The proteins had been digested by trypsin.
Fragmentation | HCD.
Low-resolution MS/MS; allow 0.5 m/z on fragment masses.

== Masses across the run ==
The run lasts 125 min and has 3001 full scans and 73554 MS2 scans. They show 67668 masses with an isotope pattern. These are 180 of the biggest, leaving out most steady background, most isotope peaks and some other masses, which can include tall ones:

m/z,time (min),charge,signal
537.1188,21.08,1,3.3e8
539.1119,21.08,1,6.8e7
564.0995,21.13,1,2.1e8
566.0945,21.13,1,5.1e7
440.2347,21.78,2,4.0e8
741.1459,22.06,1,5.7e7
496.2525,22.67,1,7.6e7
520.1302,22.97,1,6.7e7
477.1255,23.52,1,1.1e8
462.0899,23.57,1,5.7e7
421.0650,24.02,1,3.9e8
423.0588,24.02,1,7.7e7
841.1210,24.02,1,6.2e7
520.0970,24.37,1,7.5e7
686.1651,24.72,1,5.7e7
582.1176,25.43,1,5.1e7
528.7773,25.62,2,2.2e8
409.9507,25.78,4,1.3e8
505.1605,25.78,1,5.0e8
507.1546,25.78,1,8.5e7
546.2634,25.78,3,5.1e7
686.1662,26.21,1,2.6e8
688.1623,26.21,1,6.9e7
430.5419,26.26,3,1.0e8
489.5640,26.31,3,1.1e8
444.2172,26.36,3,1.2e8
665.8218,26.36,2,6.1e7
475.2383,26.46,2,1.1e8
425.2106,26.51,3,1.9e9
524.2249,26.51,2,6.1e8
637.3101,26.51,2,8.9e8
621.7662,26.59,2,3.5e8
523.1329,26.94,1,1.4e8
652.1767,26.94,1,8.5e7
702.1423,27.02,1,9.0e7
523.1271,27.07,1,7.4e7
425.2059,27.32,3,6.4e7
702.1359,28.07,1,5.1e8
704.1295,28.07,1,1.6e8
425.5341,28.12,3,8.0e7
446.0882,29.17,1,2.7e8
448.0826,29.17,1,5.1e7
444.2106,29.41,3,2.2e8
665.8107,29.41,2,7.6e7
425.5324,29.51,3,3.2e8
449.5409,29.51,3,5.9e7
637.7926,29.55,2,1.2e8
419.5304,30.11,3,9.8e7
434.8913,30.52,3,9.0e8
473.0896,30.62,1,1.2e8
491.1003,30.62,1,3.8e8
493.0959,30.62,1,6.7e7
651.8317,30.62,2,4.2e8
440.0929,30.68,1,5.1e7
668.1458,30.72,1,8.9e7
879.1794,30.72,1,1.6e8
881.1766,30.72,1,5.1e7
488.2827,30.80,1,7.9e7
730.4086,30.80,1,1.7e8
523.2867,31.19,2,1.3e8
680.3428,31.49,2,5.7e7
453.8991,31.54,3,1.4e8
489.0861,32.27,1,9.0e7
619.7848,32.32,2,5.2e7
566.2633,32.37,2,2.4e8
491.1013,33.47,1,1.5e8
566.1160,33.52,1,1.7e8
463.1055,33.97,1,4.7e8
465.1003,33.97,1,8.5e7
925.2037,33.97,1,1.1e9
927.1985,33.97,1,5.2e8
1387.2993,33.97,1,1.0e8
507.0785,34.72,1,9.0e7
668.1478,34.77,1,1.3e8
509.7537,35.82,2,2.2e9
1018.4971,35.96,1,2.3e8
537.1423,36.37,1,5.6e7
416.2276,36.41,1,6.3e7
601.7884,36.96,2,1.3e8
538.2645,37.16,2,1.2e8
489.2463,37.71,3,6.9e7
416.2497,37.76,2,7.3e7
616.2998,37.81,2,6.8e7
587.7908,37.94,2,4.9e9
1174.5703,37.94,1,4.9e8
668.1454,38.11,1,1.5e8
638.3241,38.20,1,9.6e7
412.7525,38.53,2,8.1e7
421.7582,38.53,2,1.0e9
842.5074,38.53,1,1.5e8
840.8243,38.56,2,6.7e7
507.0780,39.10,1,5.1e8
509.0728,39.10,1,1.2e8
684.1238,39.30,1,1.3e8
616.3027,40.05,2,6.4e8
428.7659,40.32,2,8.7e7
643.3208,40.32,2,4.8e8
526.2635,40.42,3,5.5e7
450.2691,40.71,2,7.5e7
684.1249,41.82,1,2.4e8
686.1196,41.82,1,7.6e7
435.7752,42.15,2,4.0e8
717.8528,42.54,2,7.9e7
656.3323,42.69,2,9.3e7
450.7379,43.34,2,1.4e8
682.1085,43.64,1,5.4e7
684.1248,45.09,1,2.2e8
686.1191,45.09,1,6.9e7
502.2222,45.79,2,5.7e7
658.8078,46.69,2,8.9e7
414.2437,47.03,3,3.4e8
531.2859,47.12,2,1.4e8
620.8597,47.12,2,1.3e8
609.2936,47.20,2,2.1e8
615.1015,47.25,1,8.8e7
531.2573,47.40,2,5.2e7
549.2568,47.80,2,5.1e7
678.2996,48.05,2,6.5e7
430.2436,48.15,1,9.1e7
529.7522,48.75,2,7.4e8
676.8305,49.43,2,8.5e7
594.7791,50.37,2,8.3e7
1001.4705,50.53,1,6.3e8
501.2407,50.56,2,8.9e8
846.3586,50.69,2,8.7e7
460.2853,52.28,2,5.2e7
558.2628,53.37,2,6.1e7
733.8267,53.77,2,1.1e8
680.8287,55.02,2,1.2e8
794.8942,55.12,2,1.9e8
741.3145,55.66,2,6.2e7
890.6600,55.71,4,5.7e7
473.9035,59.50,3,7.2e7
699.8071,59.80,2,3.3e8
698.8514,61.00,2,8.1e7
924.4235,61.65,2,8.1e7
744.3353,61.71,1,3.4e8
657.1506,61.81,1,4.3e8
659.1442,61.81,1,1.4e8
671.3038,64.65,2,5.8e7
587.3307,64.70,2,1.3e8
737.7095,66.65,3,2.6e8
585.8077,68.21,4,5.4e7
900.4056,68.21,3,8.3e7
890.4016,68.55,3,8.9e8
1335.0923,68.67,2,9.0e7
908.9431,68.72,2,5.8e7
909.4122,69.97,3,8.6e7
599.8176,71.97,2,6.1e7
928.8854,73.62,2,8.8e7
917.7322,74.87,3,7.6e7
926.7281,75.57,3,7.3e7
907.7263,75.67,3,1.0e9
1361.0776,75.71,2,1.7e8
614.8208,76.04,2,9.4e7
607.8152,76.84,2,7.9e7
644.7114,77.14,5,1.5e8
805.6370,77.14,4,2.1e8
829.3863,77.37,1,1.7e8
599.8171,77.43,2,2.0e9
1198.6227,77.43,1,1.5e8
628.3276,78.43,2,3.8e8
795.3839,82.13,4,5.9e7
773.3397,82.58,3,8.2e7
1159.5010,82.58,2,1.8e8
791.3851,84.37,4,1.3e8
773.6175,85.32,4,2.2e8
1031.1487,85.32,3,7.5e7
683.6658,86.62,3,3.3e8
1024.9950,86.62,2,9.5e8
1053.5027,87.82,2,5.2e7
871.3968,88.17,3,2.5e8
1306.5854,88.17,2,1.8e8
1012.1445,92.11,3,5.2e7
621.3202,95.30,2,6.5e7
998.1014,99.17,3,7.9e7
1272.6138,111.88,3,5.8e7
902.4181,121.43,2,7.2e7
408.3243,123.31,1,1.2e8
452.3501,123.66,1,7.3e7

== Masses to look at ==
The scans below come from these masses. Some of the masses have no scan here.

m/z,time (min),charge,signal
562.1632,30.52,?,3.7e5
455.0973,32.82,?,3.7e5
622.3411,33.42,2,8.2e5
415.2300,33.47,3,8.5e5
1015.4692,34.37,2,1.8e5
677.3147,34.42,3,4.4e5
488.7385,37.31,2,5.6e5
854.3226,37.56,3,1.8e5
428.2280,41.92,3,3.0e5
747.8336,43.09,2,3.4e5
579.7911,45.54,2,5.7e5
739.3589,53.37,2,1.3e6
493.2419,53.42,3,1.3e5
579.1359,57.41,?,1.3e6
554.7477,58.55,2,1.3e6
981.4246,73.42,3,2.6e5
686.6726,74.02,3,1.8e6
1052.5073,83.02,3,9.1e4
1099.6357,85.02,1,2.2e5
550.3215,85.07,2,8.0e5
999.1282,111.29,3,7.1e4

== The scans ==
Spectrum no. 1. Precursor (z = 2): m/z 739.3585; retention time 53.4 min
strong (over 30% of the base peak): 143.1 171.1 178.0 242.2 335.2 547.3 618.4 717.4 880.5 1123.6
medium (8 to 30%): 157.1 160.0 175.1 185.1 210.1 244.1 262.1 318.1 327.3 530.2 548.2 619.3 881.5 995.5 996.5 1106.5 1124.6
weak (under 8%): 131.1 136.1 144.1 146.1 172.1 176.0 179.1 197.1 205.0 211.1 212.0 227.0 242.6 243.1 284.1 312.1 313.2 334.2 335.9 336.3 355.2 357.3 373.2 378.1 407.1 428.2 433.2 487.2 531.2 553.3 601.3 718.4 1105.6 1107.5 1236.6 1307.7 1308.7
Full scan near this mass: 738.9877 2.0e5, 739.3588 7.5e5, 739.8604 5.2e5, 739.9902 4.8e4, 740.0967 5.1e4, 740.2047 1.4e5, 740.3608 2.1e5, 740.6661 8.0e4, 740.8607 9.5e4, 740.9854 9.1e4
Best hit: AVALQDYVAPDC[Carbamidomethyl]R
Match confidence: confident
Annotated peaks: 335.2 [y2]; 242.2 [b3]; 171.1 [b2]; 880.5 [y7]; 618.4 [y5]; 1123.6 [y9]; 547.3 [y4]; 143.1 [a2]; 717.4 [y6]; 995.5 [y8]; 881.5 [y7 13C]; 1124.6 [y9 13C]; 1106.5 [y9-NH3]; 996.5 [y8 13C]; 157.1 [y1-H2O]; 530.2 [y4-NH3]; 318.1 [y2-NH3]; 327.3 [a4]; 548.2 [y4 13C]; 175.1 [y1]; 619.3 [y5 13C]; 718.4 [y6 13C]; 1236.6 [y10]; 601.3 [y5-NH3]; 1307.7 [y11]; 1105.6 [y9-H2O]; 136.1 [imm. Y]; 1107.5 [y9-NH3 13C]; 433.2 [y3-NH3]; 553.3 [y9-H2O²⁺]; 355.2 [b4]; 531.2 [y4-NH3 13C]

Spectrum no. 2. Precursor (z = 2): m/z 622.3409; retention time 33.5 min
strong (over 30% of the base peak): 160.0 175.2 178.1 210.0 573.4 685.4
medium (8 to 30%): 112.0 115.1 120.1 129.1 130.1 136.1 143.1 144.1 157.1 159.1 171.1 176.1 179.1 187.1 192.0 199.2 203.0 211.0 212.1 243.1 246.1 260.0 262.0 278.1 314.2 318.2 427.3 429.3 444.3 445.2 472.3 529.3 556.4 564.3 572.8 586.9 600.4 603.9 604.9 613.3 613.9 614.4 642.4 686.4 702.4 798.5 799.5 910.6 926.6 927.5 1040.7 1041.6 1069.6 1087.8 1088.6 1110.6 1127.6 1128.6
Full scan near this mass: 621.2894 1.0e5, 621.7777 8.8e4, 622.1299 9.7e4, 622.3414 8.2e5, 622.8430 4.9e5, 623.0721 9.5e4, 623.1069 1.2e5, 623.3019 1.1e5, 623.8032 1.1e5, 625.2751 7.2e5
Best hit: VSNQLEELRR
Match confidence: confident
Annotated peaks: 175.2 [y1]; 573.4 [y4]; 685.4 [y5-NH3]; 572.8 [y9²⁺]; 613.3 [p-H2O²⁺]; 798.5 [y6-NH3]; 159.1 [a2]; 556.4 [y4-NH3]; 926.6 [y7-NH3]; 1127.6 [y9-NH3]; 1069.6 [b9]; 429.3 [b4]; 187.1 [b2]; 686.4 [y5-NH3 13C]; 444.3 [y3]; 702.4 [y5]; 427.3 [y3-NH3]; 472.3 [y7²⁺]; 314.2 [y2-NH3]; 529.3 [y8²⁺]; 1128.6 [y9-NH3 13C]; 157.1 [y1-H2O]; 799.5 [y6-NH3 13C]; 927.5 [y7-NH3 13C]

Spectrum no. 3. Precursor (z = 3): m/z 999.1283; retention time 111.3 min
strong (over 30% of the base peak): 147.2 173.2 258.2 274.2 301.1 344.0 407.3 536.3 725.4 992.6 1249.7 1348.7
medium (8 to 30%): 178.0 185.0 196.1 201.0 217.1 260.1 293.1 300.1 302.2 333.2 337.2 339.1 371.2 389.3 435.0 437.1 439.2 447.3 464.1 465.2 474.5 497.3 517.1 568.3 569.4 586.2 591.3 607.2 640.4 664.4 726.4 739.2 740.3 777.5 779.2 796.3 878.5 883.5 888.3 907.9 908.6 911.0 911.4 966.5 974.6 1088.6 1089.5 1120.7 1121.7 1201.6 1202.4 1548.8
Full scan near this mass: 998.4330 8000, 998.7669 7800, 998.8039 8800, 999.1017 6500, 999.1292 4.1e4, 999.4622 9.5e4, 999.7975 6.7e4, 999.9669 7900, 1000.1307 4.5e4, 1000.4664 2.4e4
Best hit: GDQYC[Carbamidomethyl]GDYELFVEAVEQNTLQEFLK
Match confidence: confident
Annotated peaks: 301.1 [b3]; 1249.7 [y10]; 147.2 [y1]; 173.2 [b2]; 407.3 [y3]; 536.3 [y4]; 992.6 [y8]; 1088.6 [b9]; 777.5 [y6]; 1201.6 [b10]; 796.3 [b7]; 607.2 [b5-NH3]; 389.3 [y3-H2O or y6²⁺]; 1202.4 [b10 13C]; 464.1 [b4]; 779.2 [b7-NH3]; 664.4 [y5]; 1120.7 [y9]; 878.5 [y7]; 1548.8 [y13]; 974.6 [y8-H2O]; 1089.5 [b9 13C]; 260.1 [y2]

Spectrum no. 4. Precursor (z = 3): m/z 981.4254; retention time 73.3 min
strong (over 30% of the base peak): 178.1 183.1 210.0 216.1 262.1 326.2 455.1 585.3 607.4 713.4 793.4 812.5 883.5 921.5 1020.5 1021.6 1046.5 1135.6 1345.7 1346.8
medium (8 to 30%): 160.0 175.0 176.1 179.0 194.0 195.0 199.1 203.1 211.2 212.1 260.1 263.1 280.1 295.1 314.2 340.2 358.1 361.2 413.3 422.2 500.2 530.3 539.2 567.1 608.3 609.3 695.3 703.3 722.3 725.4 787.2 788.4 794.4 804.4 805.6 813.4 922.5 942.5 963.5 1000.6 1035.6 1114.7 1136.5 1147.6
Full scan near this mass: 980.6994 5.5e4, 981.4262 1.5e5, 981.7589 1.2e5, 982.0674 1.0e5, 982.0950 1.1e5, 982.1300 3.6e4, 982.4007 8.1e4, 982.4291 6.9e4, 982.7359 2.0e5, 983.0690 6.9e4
Best hit: TNTNVNC[Carbamidomethyl]PIEC[Carbamidomethyl]FM[Oxidation]PLDVQADTEDSR
Match confidence: confident
Annotated peaks: 1345.7 [y12]; 1020.5 [y9]; 1135.6 [y10]; 607.4 [y5]; 1346.8 [y12 13C]; 262.1 [y2]; 793.4 [y7]; 216.1 [b2]; 921.5 [y8]; 722.3 [y6]; 1136.5 [y10 13C]; 530.3 [b5]; 794.4 [y7 13C]; 804.4 [b7]; 608.3 [y5 13C]; 175.0 [y1]; 413.3 [b4-H2O]; 199.1 [b2-NH3]; 922.5 [y8 13C]

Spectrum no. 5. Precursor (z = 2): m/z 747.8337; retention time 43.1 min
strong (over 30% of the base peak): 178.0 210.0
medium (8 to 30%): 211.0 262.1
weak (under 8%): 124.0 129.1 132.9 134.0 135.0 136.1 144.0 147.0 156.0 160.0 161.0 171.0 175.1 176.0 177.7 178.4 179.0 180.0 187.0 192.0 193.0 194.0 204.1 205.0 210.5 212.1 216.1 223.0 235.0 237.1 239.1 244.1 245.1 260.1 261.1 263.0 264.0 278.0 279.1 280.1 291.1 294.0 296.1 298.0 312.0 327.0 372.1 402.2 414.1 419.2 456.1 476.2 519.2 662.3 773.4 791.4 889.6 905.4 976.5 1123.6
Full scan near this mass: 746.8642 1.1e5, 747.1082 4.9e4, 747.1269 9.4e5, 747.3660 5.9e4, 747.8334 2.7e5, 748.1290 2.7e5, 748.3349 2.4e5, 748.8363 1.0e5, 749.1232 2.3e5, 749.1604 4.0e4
Best hit: [Carbamidomethyl]-ADQFANEWGQSGK
Match confidence: doubtful
Not ruled out: AD[Carbamidomethyl]QFANEWGQSGK - doubtful
Annotated peaks for the leading candidate: 244.1 [b2]; 372.1 [b3]; 291.1 [y3]; 476.2 [y5]; 187.0 [y2-NH3]; 1123.6 [y10]; 662.3 [y6]; 976.5 [y9]; 216.1 [a2]; 419.2 [y4]; 204.1 [y2]

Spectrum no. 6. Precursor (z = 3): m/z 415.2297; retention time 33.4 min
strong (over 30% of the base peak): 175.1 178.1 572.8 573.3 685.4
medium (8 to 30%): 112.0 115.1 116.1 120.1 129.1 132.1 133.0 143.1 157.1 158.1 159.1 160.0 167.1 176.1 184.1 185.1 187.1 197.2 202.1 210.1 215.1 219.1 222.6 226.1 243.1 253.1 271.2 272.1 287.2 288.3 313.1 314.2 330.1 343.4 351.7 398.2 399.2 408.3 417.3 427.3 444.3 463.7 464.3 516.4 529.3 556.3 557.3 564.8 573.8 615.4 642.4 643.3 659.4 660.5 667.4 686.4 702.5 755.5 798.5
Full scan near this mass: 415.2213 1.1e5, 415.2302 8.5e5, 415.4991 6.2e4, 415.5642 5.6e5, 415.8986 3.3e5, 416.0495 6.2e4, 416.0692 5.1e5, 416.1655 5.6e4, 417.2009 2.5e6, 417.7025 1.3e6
The same neutral mass as scan 2, in a different charge state and at about the same time. Recurring here: scan 2's b2, y1, y3, y4, y5, y8²⁺ and y9²⁺.
Best hit: VSNQLEELRR
Match confidence: confident
Annotated peaks: 175.1 [y1]; 572.8 [y9²⁺]; 573.3 [y4]; 159.1 [a2]; 187.1 [b2]; 351.7 [y5²⁺]; 444.3 [y3]; 702.5 [y5]; 408.3 [y6²⁺]; 529.3 [y8²⁺]

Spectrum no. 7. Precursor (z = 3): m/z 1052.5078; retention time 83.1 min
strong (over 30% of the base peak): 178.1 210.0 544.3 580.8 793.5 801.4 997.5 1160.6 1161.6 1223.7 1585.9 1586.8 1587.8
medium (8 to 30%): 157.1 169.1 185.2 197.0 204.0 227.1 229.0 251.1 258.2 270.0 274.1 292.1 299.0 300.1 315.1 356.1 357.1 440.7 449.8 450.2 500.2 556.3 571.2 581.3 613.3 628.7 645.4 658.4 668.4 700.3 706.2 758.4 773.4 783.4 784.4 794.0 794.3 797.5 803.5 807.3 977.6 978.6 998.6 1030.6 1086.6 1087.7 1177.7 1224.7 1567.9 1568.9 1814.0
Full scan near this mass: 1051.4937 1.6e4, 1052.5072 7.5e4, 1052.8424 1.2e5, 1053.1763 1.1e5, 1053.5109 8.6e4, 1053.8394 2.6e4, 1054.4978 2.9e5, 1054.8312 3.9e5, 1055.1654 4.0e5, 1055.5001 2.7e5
Best hit: SPEEGAETPVYLALLPSDAEGPHGEFVSEK
Match confidence: fairly confident
Annotated peaks: 1586.8 [y15 13C]; 1585.9 [y15]; 997.5 [b10]; 1160.6 [b11]; 801.4 [b8]; 580.8 [b11²⁺]; 1161.6 [b11 13C]; 793.5 [y15²⁺]; 1086.6 [y10]; 449.8 [b9²⁺]; 700.3 [b7]; 185.2 [b2]; 500.2 [b5]; 258.2 [y2-H2O]; 1087.7 [y10 13C]; 773.4 [a8]; 783.4 [b8-H2O]; 157.1 [a2]; 571.2 [b6]

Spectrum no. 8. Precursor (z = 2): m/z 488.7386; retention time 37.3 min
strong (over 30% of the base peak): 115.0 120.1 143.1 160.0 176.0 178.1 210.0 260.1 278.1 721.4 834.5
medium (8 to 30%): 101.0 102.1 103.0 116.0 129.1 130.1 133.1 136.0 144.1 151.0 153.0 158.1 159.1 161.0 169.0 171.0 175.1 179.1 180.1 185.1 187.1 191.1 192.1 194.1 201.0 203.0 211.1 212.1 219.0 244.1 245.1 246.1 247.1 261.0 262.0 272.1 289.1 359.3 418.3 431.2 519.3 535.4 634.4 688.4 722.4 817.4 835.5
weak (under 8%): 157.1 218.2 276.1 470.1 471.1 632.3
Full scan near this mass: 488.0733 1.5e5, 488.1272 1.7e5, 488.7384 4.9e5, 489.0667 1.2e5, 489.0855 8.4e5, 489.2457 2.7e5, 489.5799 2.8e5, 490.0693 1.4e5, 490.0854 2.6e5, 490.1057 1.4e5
Best hit: NTELTENR
Match confidence: fairly confident
Annotated peaks: 260.1 [y4²⁺]; 175.1 [y1]; 519.3 [y4]; 418.3 [y3]; 158.1 [y1-NH3]; 289.1 [y2]; 688.4 [b6]; 272.1 [y2-NH3]; 157.1 [y1-H2O]; 632.3 [y5]

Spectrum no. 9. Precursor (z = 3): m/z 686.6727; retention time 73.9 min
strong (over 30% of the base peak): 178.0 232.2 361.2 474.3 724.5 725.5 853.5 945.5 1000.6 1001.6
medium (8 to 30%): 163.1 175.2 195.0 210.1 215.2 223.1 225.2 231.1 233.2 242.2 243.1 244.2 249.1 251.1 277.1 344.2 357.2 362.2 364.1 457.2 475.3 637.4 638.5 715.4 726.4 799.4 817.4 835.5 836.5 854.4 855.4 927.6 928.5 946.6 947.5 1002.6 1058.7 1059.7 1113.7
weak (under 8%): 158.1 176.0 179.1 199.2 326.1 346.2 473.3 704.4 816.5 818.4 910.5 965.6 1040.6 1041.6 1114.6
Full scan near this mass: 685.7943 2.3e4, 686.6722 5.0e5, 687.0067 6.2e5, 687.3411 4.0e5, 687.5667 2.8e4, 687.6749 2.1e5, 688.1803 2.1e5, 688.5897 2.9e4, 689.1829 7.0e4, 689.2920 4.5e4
Best hit: LQDKTETELFESYIEGR
Match confidence: confident
Annotated peaks: 724.5 [y6]; 853.5 [y7]; 474.3 [y4]; 725.5 [y6 13C]; 1000.6 [y8]; 232.2 [y2]; 1001.6 [y8 13C]; 945.5 [b8]; 361.2 [y3]; 854.4 [y7 13C]; 637.4 [y5]; 835.5 [y7-H2O]; 946.6 [b8 13C]; 1058.7 [b9]; 215.2 [y2-NH3]; 475.3 [y4 13C]; 242.2 [b2]; 175.2 [y1]; 1059.7 [b9 13C]; 638.5 [y5 13C]; 344.2 [y3-NH3]; 715.4 [b6]; 799.4 [b7-NH3]; 357.2 [b3]; 1113.7 [y9]; 928.5 [b8-NH3]; 225.2 [b2-NH3]; 473.3 [b8²⁺]; 1040.6 [b9-H2O]; 816.5 [b7]; 158.1 [y1-NH3]; 1114.6 [y9 13C]

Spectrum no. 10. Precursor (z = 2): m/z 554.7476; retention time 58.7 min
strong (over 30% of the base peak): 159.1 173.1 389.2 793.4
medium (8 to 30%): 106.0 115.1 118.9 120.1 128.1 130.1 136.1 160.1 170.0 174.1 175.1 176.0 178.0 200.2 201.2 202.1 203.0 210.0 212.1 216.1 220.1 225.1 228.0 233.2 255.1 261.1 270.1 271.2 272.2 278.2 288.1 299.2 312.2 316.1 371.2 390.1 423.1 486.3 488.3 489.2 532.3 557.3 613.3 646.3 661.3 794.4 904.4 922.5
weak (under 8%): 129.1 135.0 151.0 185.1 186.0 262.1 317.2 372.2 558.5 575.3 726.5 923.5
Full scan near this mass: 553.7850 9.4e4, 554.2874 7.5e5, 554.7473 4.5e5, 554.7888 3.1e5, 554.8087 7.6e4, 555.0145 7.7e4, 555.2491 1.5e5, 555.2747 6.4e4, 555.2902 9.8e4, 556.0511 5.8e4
Best hit: WEFC[Carbamidomethyl]DVPR
Match confidence: confident
Annotated peaks: 793.4 [y6]; 371.2 [y3]; 272.2 [y2]; 175.1 [y1]; 922.5 [y7]; 794.4 [y6 13C]; 316.1 [b2]; 120.1 [imm. F]; 646.3 [y5]; 255.1 [y2-NH3]; 288.1 [a2]; 486.3 [y4]; 904.4 [y7-H2O]; 372.2 [y3 13C]; 923.5 [y7 13C]

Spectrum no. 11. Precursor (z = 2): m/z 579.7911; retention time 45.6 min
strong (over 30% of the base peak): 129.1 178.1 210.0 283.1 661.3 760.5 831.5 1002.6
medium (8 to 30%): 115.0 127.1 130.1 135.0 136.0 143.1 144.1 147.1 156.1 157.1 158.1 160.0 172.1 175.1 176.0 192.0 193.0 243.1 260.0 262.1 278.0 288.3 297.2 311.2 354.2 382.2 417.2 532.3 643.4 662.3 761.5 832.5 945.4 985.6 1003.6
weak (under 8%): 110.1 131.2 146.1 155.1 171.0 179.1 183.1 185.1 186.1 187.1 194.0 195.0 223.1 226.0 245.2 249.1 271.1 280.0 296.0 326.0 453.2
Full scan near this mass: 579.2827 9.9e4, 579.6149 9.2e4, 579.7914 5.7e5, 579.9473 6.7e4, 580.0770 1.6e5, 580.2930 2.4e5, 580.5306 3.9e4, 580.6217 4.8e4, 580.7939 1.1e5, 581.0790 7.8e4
Best hit: GVGNAVEDELR
Match confidence: confident
Annotated peaks: 129.1 [a2]; 661.3 [y5]; 831.5 [y7]; 760.5 [y6]; 1002.6 [y9]; 288.3 [y2]; 532.3 [y4]; 157.1 [b2]; 175.1 [y1]; 417.2 [y3]; 1003.6 [y9 13C]; 662.3 [y5 13C]; 832.5 [y7 13C]; 761.5 [y6 13C]; 945.4 [y8]; 643.4 [y5-H2O]; 311.2 [b4-NH3]; 382.2 [b5-NH3]; 271.1 [y2-NH3]

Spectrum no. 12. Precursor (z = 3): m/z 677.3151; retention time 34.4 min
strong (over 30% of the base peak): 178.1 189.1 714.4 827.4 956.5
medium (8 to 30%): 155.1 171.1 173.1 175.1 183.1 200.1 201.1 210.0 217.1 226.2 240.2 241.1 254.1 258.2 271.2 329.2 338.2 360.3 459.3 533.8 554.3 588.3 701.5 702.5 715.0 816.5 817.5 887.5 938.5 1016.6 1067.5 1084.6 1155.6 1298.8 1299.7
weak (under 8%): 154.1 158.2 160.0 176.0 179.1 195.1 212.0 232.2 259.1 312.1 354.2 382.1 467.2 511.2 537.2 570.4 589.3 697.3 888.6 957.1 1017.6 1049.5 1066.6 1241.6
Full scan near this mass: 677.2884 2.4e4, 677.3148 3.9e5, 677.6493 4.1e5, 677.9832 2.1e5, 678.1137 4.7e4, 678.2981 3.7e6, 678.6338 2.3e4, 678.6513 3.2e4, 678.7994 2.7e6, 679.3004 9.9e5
Best hit: SEEEEKGPQEADLEVQGR
Match confidence: confident
Annotated peaks: 714.4 [y13²⁺ or b6-H2O]; 189.1 [a2]; 217.1 [b2]; 701.5 [y6]; 459.3 [y4]; 816.5 [y7]; 588.3 [y5]; 1016.6 [y9]; 1298.8 [y12]; 1299.7 [y12 13C]; 175.1 [y1]; 360.3 [y3]; 817.5 [y7 13C]; 702.5 [y6 13C]; 887.5 [y8]; 1017.6 [y9 13C]; 1241.6 [y11]; 589.3 [y5 13C]; 232.2 [y2]; 570.4 [y5-H2O]; 888.6 [y8 13C]; 158.2 [y1-NH3]

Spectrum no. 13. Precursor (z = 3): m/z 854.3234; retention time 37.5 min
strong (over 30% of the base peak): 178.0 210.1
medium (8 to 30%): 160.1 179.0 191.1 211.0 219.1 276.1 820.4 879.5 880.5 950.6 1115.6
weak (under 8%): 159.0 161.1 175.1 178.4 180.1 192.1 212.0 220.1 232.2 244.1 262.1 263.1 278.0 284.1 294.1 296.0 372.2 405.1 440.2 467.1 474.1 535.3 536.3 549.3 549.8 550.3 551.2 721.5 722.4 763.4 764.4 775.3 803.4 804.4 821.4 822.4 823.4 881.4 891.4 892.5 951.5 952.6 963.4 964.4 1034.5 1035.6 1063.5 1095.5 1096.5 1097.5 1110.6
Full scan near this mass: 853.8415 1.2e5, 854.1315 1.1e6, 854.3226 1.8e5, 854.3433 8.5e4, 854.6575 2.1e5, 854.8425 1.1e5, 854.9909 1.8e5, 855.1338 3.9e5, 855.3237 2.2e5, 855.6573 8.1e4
Best hit: GRC[Carbamidomethyl]DEGQC[Carbamidomethyl]VC[Carbamidomethyl]DEGFAGPDC[Carbamidomethyl]SER
Match confidence: fairly confident
Annotated peaks: 820.4 [y7]; 276.1 [y4²⁺]; 821.4 [y7 13C]; 551.2 [y4]; 891.4 [y8]; 175.1 [y1]; 763.4 [y6]; 1095.5 [y10]; 892.5 [y8 13C]

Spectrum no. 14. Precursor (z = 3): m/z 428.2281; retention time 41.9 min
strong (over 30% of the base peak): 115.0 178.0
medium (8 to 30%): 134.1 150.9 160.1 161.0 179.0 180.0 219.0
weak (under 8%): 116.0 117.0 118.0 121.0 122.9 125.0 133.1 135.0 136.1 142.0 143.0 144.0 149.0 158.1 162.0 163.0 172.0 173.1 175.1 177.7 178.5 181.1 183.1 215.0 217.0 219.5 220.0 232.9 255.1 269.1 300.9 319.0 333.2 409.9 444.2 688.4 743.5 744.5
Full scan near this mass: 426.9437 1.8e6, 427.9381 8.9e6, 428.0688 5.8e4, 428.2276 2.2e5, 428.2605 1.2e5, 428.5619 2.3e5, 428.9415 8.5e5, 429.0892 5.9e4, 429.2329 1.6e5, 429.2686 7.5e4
Best hit: LNMHVNIQTGR
Match confidence: fairly confident
Annotated peaks: 115.0 [b2²⁺]; 175.1 [y1]

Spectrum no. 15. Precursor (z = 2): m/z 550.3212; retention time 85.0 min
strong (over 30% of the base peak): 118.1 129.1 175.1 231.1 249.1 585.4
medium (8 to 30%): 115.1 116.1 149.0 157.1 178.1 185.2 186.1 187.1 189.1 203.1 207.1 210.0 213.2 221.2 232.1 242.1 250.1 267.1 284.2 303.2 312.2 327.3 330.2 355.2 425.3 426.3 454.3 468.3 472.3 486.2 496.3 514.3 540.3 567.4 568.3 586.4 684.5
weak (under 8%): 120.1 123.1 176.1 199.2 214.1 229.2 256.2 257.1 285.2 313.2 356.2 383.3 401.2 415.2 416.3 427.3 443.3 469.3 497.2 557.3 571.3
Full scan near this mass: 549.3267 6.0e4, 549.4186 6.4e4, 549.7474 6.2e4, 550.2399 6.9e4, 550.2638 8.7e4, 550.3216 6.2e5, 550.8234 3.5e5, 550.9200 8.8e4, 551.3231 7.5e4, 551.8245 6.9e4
Best hit: TEVLAAVIAGGV
Match confidence: confident
Annotated peaks: 175.1 [y2]; 118.1 [y1]; 231.1 [b2]; 585.4 [b6]; 567.4 [b6-H2O]; 232.1 [y3]; 203.1 [a2]; 330.2 [b3]; 303.2 [y4]; 157.1 [y2-H2O]; 496.3 [b5-H2O]; 684.5 [b7]; 586.4 [y7]; 213.2 [b2-H2O]; 514.3 [b5]; 568.3 [b6-H2O 13C]; 312.2 [b3-H2O]; 486.2 [a5]; 425.3 [b4-H2O]; 443.3 [b4]; 557.3 [a6]; 416.3 [y5]; 497.2 [b5-H2O 13C]; 415.2 [a4]

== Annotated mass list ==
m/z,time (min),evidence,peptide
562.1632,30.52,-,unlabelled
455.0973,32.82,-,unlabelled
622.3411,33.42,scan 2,VSNQLEELRR
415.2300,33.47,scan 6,VSNQLEELRR
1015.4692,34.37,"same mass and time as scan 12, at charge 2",SEEEEKGPQEADLEVQGR
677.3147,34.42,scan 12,SEEEEKGPQEADLEVQGR
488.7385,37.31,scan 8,NTELTENR
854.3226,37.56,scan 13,GRC[Carbamidomethyl]DEGQC[Carbamidomethyl]VC[Carbamidomethyl]DEGFAGPDC[Carbamidomethyl]SER
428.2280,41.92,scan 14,LNMHVNIQTGR
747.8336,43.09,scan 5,[Carbamidomethyl]-ADQFANEWGQSGK (only a guess)
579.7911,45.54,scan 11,GVGNAVEDELR
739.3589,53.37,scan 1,AVALQDYVAPDC[Carbamidomethyl]R
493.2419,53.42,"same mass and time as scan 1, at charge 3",AVALQDYVAPDC[Carbamidomethyl]R
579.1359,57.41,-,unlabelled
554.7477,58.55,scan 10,WEFC[Carbamidomethyl]DVPR
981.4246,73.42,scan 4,TNTNVNC[Carbamidomethyl]PIEC[Carbamidomethyl]FM[Oxidation]PLDVQADTEDSR
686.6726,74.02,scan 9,LQDKTETELFESYIEGR
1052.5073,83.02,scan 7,SPEEGAETPVYLALLPSDAEGPHGEFVSEK
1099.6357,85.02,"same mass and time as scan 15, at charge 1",TEVLAAVIAGGV
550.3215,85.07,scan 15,TEVLAAVIAGGV
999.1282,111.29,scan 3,GDQYC[Carbamidomethyl]GDYELFVEAVEQNTLQEFLK